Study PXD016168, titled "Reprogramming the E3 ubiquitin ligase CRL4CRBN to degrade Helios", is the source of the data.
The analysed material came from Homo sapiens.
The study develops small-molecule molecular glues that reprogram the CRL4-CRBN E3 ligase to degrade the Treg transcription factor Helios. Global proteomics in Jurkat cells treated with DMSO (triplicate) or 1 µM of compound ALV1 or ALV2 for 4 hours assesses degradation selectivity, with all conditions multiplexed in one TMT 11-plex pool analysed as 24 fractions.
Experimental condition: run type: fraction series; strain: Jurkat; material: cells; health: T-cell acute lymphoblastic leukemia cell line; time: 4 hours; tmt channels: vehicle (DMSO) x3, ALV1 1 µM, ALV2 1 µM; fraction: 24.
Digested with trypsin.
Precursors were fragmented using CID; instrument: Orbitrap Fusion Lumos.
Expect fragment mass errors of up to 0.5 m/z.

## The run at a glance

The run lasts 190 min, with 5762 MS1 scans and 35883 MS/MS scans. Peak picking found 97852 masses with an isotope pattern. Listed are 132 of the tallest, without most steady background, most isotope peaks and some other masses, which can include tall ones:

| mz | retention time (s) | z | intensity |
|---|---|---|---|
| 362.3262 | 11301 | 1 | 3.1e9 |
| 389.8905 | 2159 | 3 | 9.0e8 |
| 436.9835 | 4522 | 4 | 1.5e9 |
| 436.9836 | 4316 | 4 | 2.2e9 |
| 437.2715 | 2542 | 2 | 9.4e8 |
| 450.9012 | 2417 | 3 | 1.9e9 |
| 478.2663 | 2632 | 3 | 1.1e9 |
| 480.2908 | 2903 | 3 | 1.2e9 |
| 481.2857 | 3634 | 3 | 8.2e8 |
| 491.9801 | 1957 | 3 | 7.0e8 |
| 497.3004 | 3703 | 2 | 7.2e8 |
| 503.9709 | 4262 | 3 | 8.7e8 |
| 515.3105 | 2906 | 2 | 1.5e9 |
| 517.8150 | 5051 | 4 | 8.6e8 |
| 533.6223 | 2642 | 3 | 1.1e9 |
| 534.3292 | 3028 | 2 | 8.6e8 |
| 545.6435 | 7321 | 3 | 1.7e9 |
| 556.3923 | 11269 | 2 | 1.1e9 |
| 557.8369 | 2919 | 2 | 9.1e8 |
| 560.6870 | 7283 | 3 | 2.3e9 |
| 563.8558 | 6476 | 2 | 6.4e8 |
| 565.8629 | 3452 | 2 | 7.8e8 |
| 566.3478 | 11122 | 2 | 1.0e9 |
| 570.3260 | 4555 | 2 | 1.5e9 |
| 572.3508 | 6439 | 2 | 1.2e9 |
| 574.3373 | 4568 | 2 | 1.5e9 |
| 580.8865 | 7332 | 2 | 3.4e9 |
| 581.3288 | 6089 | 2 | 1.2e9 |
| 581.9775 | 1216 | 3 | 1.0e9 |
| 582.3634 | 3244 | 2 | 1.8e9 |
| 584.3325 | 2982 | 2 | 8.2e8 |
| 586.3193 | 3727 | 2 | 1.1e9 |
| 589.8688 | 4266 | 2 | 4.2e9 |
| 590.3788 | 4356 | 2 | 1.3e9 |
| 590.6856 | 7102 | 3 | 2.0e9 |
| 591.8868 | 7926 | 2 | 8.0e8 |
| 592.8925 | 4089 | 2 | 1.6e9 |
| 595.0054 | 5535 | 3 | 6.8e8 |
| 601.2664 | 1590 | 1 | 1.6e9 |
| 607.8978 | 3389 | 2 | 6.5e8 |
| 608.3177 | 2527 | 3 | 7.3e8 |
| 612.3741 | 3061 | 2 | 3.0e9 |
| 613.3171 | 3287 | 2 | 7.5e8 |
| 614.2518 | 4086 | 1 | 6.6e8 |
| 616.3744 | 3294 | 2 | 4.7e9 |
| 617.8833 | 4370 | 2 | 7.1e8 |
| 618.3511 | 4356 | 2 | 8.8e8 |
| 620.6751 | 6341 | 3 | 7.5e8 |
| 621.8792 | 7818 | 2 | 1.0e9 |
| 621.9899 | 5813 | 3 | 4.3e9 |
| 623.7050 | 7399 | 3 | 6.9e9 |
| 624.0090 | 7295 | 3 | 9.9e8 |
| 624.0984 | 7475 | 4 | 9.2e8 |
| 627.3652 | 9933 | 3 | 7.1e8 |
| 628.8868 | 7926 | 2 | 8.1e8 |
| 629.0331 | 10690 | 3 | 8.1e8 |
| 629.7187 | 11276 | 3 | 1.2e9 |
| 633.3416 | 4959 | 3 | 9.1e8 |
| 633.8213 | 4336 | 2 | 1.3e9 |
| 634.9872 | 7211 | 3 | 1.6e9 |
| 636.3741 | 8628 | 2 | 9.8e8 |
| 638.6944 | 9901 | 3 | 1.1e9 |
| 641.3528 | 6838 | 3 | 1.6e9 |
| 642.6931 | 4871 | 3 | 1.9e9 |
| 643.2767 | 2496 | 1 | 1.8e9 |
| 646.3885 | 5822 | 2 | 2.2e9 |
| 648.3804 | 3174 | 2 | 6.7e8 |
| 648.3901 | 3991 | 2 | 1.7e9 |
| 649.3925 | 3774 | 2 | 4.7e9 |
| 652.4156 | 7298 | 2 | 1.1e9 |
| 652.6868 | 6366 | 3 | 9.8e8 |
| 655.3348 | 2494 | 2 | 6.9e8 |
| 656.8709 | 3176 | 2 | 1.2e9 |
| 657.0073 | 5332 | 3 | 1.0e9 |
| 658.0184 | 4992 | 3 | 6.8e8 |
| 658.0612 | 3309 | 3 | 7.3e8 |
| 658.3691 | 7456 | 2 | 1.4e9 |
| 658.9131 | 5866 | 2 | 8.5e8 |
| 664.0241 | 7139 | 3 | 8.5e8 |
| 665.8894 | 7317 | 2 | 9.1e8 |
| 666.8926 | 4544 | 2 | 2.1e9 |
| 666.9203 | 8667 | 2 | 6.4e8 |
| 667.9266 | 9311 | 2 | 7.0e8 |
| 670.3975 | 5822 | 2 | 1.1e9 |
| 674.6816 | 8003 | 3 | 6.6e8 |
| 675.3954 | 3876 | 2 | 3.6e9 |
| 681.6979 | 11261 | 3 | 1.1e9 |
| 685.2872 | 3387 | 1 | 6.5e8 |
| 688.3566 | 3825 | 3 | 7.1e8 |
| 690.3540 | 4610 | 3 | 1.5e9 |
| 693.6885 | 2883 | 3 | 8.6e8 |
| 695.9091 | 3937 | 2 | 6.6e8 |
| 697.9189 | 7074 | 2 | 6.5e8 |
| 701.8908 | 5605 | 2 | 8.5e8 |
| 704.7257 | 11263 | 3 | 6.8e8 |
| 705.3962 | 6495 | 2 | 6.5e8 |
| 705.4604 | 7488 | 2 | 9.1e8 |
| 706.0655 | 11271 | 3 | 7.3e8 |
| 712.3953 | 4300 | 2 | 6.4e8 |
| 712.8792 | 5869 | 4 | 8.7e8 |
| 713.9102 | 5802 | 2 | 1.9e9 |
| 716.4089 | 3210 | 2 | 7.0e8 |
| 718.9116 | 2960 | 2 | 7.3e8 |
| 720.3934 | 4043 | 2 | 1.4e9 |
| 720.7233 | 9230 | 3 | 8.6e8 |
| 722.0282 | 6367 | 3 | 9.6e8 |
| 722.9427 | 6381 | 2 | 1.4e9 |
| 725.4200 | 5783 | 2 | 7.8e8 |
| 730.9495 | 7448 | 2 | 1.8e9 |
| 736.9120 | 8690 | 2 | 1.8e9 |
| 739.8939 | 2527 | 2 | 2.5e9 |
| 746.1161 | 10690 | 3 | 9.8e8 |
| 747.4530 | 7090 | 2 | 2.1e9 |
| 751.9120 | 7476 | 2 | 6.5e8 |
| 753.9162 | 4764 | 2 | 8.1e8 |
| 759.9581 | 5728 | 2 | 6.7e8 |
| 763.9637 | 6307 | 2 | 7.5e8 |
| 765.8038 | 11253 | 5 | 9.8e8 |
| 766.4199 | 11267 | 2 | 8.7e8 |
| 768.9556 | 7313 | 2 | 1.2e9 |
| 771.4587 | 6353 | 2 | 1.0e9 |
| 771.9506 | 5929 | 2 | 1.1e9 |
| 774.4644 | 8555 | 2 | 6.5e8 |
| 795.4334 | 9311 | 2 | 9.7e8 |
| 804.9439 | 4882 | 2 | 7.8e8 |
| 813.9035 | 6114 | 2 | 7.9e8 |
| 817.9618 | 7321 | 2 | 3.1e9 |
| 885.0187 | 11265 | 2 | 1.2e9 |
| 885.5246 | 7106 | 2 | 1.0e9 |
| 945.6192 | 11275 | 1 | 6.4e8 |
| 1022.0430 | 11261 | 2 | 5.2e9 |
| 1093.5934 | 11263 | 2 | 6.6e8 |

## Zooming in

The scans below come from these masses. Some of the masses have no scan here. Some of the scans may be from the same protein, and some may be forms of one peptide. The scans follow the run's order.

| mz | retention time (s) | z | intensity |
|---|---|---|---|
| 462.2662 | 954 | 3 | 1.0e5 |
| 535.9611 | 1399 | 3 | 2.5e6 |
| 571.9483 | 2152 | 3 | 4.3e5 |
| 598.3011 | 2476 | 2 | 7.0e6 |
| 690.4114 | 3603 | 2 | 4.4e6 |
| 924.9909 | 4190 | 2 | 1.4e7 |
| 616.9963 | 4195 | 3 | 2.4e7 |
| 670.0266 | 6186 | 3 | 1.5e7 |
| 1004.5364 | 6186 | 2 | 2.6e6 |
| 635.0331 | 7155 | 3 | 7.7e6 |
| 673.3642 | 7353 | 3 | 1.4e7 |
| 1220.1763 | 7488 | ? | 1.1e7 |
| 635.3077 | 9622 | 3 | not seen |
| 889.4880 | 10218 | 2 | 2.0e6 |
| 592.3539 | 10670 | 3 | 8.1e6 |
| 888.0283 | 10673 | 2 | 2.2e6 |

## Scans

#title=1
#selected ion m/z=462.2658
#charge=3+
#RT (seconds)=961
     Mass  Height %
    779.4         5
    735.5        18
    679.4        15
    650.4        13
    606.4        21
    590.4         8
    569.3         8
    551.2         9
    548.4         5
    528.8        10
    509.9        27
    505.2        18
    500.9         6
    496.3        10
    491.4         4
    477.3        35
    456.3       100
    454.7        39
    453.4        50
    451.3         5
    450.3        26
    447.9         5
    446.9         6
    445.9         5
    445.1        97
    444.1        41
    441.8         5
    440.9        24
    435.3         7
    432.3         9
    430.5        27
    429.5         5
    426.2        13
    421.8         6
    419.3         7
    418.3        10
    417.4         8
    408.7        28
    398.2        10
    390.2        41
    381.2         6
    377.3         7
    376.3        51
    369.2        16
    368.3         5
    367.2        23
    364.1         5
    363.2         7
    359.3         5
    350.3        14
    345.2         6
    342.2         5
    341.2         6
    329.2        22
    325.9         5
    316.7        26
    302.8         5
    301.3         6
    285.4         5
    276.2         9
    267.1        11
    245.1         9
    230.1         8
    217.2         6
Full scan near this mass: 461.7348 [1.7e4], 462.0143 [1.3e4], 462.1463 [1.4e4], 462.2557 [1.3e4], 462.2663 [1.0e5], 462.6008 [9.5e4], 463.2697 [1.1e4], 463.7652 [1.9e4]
Fragment matches: b3^2 = 276.2; b4-H2O^2 = 316.7; b4^2 = 325.9; b1 = 367.2; y1 = 376.3; y1 13C = 377.3; b5^2 = 390.2; b6^2 = 454.7; precursor-H2O^3 = 456.3; y2 = 477.3; b7-H2O^2 = 496.3; b7^2 = 505.2; y7^2 = 509.9; b3 = 551.2; y3 = 606.4; b4 = 650.4; y4 = 735.5; b5 = 779.4
Call: [TMT6plex]-HPSVEETK[TMT6plex] - high
From: Protein THEMIS (THEMIS, Q8N1K5)

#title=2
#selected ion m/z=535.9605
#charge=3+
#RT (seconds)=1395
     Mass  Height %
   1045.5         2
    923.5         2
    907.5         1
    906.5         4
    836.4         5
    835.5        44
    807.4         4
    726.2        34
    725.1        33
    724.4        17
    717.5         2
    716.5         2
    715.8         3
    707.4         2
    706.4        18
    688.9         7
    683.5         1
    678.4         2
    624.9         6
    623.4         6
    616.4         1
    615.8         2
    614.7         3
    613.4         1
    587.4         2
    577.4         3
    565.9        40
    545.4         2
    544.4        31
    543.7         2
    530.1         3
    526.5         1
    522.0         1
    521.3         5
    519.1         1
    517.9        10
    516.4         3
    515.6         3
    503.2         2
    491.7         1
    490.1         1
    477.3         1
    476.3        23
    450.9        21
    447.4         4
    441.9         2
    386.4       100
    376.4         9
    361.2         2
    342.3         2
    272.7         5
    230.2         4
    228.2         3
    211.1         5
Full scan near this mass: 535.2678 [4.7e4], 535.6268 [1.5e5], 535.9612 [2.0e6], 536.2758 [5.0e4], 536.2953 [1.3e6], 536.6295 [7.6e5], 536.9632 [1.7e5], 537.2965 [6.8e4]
Fragment matches: y3^2 = 272.7; y1 = 376.4; y5^2 = 386.4; y2 = 447.4; y6^2 = 450.9; b2 = 476.3; b2 13C = 477.3; y7^2 = 515.6; precursor-H2O^3 = 530.1; y3 = 544.4; y3 13C = 545.4; y8^2 = 565.9; b3 = 577.4; y9^2 = 623.4; b4 = 706.4; b4 13C = 707.4; b5 = 835.5; b5 13C = 836.4; b6 = 906.5; b6 13C = 907.5
Call: [TMT6plex]-MDTEEARPAK[TMT6plex] - high
From: RNA-binding protein PNO1 (PNO1, Q9NRX1)

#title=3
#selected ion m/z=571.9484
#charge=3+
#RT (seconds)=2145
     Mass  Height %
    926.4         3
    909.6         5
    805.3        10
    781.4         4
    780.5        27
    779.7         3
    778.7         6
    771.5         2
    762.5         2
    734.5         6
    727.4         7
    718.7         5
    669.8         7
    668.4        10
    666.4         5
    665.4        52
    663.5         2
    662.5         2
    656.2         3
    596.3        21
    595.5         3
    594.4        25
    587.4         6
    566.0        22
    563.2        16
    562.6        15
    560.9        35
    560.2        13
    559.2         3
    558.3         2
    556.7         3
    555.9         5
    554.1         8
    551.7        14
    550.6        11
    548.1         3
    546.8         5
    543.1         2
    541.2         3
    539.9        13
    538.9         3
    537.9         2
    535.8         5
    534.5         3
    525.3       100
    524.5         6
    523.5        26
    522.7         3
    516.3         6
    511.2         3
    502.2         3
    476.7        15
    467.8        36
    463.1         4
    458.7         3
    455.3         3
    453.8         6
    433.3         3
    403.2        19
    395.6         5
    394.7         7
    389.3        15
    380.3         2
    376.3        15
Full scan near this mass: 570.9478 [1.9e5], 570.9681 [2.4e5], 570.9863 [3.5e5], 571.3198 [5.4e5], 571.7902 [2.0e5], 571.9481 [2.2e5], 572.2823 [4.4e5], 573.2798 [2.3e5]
Fragment matches: y1 = 376.3; b4^2 = 403.2; y6^2 = 455.3; b5^2 = 467.8; y2 = 523.5; y2 13C = 524.5; a2 or b6^2 = 525.3; b7-H2O^2 = 551.7; b7^2 = 560.9; precursor-H2O^3 = 566.0; y3 = 594.4; y3 13C = 595.5; b8^2 = 596.3; y4 = 665.4; y4 13C = 666.4; b3 = 668.4; b9^2 = 669.8; y5 = 780.5; y5 13C = 781.4; b4 = 805.3; y6 = 909.6
Call: [TMT6plex]-YC[Carbamidomethyl]DHEN[Deamidated]AAFK[TMT6plex] - high
From: Torsin-1A-interacting protein 1 (TOR1AIP1, Q5JTV8) (or a close relative)

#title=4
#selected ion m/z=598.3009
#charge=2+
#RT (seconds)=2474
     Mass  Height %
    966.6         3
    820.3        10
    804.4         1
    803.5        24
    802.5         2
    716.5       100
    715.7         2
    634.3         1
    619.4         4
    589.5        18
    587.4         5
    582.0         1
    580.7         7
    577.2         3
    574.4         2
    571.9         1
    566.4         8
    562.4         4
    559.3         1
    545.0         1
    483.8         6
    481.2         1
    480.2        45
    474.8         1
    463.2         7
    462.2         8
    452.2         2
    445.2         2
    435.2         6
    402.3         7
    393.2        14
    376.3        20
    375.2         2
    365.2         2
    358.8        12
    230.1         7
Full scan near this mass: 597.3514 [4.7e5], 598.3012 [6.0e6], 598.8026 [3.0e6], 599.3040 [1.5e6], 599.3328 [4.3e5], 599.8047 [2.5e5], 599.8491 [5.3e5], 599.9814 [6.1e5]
Fragment matches: b2 = 230.1; y4^2 = 358.8; a3 = 365.2; b3-H2O = 375.2; y1 = 376.3; b3 = 393.2; y5^2 = 402.3; a4 = 452.2; b4-H2O = 462.2; b4 = 480.2; b4 13C = 481.2; y6^2 = 483.8; y2 = 562.4; b5 = 577.2; precursor-H2O^2 = 589.5; y3 = 619.4; b6 = 634.3; y4 = 716.5; b7-H2O = 802.5; y5 = 803.5; y5 13C = 804.4; b7 = 820.3; y6 = 966.6
Call: DNYSPGWK[TMT6plex] - high
From: Bifunctional glutamate/proline--tRNA ligase (EPRS1, P07814)

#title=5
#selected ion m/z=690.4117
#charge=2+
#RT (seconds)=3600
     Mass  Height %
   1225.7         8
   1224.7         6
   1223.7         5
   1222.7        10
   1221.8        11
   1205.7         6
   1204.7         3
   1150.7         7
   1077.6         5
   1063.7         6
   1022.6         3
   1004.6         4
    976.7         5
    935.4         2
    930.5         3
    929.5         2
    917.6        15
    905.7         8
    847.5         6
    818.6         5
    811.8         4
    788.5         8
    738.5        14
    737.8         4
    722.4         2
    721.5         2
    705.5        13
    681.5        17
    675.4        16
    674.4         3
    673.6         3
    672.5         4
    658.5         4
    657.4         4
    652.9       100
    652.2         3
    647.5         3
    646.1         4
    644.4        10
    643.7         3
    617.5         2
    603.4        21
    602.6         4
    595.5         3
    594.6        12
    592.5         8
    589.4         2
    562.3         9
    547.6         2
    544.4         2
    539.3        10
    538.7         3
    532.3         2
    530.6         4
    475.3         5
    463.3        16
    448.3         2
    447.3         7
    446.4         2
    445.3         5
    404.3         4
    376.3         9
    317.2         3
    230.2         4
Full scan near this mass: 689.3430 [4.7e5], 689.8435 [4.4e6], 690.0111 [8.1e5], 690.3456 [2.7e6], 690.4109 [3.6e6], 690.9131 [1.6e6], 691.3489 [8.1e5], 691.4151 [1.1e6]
Fragment matches: b1 = 317.2; y1 or a2 = 376.3; b2 = 404.3; y2-H2O = 445.3; a3 = 447.3; y2 = 463.3; b3 = 475.3; b4-H2O = 544.4; b4 = 562.3; y3 = 592.5; a5 = 647.5; b5-H2O = 657.4; b5 = 675.4; precursor-H2O^2 = 681.5; y4 = 705.5; b6 = 788.5; y5 = 818.6; y6 = 905.7; b7 = 917.6; b8 = 1004.6; y8 = 1063.7
Call: [TMT6plex]-SSASILESK[TMT6plex] - high
From: Bifunctional glutamate/proline--tRNA ligase (EPRS1, P07814)

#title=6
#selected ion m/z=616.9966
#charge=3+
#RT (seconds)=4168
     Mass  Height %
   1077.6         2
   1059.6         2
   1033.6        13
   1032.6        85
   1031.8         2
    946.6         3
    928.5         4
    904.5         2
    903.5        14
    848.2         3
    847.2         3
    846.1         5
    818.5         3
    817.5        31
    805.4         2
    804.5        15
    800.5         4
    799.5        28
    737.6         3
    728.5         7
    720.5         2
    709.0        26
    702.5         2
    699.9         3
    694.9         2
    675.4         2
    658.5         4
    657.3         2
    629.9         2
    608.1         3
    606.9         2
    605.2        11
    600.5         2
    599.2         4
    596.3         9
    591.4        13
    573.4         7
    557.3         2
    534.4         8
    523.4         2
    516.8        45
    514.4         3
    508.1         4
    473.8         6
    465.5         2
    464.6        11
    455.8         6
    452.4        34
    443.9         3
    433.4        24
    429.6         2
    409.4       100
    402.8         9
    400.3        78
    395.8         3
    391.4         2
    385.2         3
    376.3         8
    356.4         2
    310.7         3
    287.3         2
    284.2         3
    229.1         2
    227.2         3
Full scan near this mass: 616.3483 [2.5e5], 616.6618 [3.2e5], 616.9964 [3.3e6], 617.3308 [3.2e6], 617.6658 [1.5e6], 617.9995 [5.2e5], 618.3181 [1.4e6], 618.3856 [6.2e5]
Fragment matches: y1 = 376.3; y6-H2O^2 = 400.3; b5^2 = 402.8; y6^2 = 409.4; y2 = 433.4; b6^2 = 452.4; y7^2 = 473.8; y8-H2O^2 = 514.4; b7^2 = 516.8; y8^2 = 523.4; y3 = 534.4; y4-H2O = 573.4; y4 = 591.4; b4 = 675.4; b11-H2O^2 = 699.9; b11^2 = 709.0; y5 = 720.5; b12-H2O^2 = 728.5; b12^2 = 737.6; y6-H2O = 799.5; b5 = 804.5; b5 13C = 805.4; y6 = 817.5; y6 13C = 818.5; b6 = 903.5; b6 13C = 904.5; y7-H2O = 928.5; y7 = 946.6; b7 = 1032.6; b7 13C = 1033.6
Call: [TMT6plex]-SFPNEVEPEGTGK[TMT6plex] - high
From: TRAF3-interacting JNK-activating modulator (TRAF3IP3, Q9Y228)

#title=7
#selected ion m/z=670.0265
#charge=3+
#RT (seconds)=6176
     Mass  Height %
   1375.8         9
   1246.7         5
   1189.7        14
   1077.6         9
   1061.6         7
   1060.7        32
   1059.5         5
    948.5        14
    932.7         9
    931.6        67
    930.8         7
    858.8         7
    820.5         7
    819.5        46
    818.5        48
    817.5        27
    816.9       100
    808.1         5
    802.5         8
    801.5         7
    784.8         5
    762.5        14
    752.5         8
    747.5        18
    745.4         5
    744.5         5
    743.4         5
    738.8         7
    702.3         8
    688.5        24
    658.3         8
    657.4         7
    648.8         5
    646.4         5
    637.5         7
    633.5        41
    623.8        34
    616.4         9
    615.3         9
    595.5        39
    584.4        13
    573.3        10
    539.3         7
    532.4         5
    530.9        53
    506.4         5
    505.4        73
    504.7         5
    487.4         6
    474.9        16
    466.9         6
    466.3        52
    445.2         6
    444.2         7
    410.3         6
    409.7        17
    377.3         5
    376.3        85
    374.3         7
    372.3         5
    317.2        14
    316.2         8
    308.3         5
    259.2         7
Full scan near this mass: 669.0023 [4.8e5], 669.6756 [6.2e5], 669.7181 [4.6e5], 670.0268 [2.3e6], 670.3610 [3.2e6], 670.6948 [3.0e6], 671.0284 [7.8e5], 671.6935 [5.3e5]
Fragment matches: b1 or y3^2 = 317.2; y1 = 376.3; y1 13C = 377.3; b7^2 = 466.3; y6^2 = 474.9; y2-H2O = 487.4; y2 = 505.4; y2 13C = 506.4; b8^2 = 530.9; y7^2 = 539.3; b4 = 584.4; b9^2 = 595.5; b10^2 = 623.8; y3 = 633.5; b11^2 = 688.5; b12-H2O^2 = 743.4; y4-H2O = 744.5; y4-NH3 = 745.4; b5 = 747.5; b12^2 = 752.5; y4 = 762.5; y5-NH3 = 802.5; b13-H2O^2 = 808.1; b13^2 = 816.9; b6 = 818.5; y5 = 819.5; y5 13C = 820.5; b7 = 931.6; b7 13C = 932.7; y6 = 948.5; b8 = 1060.7; b8 13C = 1061.6; y7 = 1077.6; b9 = 1189.7; b10 = 1246.7; b11 = 1375.8
Call: [TMT6plex]-SPGLYAIEEGEQEK[TMT6plex] - high
From: Nuclear exosome regulator NRDE2 (NRDE2, Q9H7Z3)

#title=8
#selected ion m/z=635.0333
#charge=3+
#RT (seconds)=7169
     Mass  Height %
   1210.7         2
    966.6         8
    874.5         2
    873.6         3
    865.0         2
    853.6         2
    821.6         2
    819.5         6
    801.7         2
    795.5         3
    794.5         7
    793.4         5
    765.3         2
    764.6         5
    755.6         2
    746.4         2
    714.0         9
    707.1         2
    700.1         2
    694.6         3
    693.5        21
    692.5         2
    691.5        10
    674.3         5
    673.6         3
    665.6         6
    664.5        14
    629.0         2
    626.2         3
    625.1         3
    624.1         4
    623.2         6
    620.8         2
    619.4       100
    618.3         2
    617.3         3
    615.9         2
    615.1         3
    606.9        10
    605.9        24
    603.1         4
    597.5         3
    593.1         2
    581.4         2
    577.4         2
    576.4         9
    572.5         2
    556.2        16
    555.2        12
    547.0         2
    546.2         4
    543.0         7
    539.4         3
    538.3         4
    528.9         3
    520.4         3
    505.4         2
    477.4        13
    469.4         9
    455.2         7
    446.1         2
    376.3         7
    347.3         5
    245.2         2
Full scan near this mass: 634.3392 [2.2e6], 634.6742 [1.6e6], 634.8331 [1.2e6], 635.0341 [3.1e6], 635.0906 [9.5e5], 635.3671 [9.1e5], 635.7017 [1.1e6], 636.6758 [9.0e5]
Fragment matches: b5^2 = 347.3; y1 = 376.3; b7^2 = 469.4; y2 = 477.4; b8^2 = 543.0; y3 = 576.4; y3 13C = 577.4; y8^2 = 605.9; b10^2 = 664.5; y4 = 691.5; y4 13C = 692.5; b5 = 693.5; b5 13C = 694.6; b11^2 = 714.0; b12-H2O^2 = 755.6; b12^2 = 764.6; y5 = 819.5; y6 = 966.6; y8 = 1210.7
Call: [TMT6plex]-AALAHPFFQDVTK[TMT6plex] - high
From: Cyclin-dependent kinase 2 (CDK2, P24941)

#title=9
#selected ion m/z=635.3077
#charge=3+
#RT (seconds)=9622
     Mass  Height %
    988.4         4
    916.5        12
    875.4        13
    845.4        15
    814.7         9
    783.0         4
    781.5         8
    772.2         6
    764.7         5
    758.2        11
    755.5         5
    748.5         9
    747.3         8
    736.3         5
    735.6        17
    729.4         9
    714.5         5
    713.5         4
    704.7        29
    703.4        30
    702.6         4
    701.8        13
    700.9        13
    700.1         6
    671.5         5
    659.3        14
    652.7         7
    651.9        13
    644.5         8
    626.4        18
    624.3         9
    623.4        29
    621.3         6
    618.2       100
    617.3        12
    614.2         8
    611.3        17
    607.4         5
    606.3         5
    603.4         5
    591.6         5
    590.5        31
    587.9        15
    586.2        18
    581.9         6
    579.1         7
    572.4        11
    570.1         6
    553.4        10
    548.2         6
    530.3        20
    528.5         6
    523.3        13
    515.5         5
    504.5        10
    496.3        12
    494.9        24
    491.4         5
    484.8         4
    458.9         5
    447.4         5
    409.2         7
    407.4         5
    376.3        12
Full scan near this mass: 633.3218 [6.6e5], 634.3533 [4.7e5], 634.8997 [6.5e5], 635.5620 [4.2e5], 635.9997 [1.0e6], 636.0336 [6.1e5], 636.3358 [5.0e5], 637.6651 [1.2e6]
Fragment matches: y3 = 409.2; y8^2 = 458.9; y4 = 496.3; y9^2 = 515.5; b7^2 = 530.3; b8^2 = 587.9; a3 = 590.5; b3 = 618.2; b9^2 = 623.4; y5 = 659.3; b4-H2O = 729.4; b4 = 747.3; b11^2 = 748.5; y13^2 = 758.2; y7 = 845.4; b5 = 875.4; y8 = 916.5; b6 = 988.4
Call: [TMT6plex]-C[Carbamidomethyl]LS[Formyl]EQIADAYSSFR - fairly high
From: Torsin-1A-interacting protein 1 (TOR1AIP1, Q5JTV8)

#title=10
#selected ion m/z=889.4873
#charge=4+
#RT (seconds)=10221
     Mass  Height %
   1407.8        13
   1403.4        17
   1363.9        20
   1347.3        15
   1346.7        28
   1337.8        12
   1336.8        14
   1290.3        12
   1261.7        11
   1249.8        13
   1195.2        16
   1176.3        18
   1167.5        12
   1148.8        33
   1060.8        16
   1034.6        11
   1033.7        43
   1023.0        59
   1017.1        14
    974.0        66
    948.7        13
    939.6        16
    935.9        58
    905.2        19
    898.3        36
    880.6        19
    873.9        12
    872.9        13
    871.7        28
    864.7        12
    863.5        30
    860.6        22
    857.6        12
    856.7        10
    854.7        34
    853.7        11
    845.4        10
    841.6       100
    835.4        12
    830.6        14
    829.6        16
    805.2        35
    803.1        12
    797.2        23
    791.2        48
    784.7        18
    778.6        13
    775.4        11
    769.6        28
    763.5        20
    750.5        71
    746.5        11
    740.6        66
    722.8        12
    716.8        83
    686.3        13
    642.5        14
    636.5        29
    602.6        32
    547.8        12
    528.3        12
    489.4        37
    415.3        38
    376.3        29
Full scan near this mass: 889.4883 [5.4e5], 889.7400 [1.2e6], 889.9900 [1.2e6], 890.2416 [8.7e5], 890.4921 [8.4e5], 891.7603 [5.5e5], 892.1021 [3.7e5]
Fragment matches: none
Call: unknown

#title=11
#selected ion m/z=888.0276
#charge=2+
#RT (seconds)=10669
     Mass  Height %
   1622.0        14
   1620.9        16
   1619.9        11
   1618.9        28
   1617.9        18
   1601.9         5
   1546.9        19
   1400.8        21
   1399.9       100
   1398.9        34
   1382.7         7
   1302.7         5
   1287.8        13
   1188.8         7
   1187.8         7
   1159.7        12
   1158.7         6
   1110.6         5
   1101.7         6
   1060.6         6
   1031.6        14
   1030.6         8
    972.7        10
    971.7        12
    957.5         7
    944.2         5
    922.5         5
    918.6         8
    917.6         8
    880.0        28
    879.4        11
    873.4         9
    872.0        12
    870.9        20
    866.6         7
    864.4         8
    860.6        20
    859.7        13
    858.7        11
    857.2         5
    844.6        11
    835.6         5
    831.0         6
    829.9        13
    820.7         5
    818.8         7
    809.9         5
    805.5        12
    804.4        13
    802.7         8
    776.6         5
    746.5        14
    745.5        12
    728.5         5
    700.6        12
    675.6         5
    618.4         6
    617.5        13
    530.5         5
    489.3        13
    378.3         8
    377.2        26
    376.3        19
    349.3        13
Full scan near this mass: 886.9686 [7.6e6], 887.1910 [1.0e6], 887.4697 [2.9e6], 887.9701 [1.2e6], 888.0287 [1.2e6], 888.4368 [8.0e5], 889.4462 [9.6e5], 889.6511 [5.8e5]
Fragment matches: a1 = 349.3; y1 = 376.3; b1 = 377.2; b1 13C = 378.3; y2 = 489.3; y3 = 617.5; y3 13C = 618.4; b4 = 675.6; y4-NH3 = 728.5; y4 = 745.5; b5 = 804.4; y5 = 858.7; b6 = 917.6; y6 = 971.7; y6 13C = 972.7; b7 = 1030.6; b8 = 1158.7; y8 = 1187.8; y8 13C = 1188.8; b10-NH3 = 1382.7; y10 = 1398.9; b10 = 1399.9; b10 13C = 1400.8
Call: [TMT6plex]-FPNSELLQQLK[TMT6plex] - high
From: Lysine-specific demethylase 5C (KDM5C, P41229)

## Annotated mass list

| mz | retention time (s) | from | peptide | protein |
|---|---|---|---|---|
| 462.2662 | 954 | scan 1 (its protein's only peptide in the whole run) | [TMT6plex]-HPSVEETK[TMT6plex] | THEMIS (rests on one peptide) |
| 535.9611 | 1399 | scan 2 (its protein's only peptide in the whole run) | [TMT6plex]-MDTEEARPAK[TMT6plex] | PNO1 (rests on one peptide) |
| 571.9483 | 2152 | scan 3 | [TMT6plex]-YC[Carbamidomethyl]DHEN[Deamidated]AAFK[TMT6plex] | TOR1AIP1 (or a close relative) |
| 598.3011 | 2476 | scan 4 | DNYSPGWK[TMT6plex] | EPRS1 |
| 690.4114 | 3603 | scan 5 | [TMT6plex]-SSASILESK[TMT6plex] | EPRS1 |
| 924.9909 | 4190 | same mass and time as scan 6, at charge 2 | [TMT6plex]-SFPNEVEPEGTGK[TMT6plex] | TRAF3IP3 |
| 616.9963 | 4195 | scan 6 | [TMT6plex]-SFPNEVEPEGTGK[TMT6plex] | TRAF3IP3 |
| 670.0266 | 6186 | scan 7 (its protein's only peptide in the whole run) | [TMT6plex]-SPGLYAIEEGEQEK[TMT6plex] | NRDE2 (rests on one peptide) |
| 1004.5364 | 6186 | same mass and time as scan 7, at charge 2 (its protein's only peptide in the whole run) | [TMT6plex]-SPGLYAIEEGEQEK[TMT6plex] | NRDE2 (rests on one peptide) |
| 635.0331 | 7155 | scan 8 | [TMT6plex]-AALAHPFFQDVTK[TMT6plex] | CDK2 |
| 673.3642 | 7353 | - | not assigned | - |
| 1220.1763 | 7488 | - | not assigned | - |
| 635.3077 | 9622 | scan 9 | [TMT6plex]-C[Carbamidomethyl]LS[Formyl]EQIADAYSSFR | TOR1AIP1 |
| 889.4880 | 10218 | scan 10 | not assigned | - |
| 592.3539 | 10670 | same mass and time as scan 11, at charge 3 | [TMT6plex]-FPNSELLQQLK[TMT6plex] | KDM5C |
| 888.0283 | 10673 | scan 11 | [TMT6plex]-FPNSELLQQLK[TMT6plex] | KDM5C |

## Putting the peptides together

- Scans 3 and 9: 2 peptides of Torsin-1A-interacting protein 1 (TOR1AIP1, Q5JTV8). These scans cover residues 424-437 and 495-504 of its 583 residues. 1 of the peptides could also come from a close relative.
- Scans 4 and 5: 2 peptides of Bifunctional glutamate/proline--tRNA ligase (EPRS1, P07814). These scans cover residues 816-824 and 1347-1354 of its 1512 residues.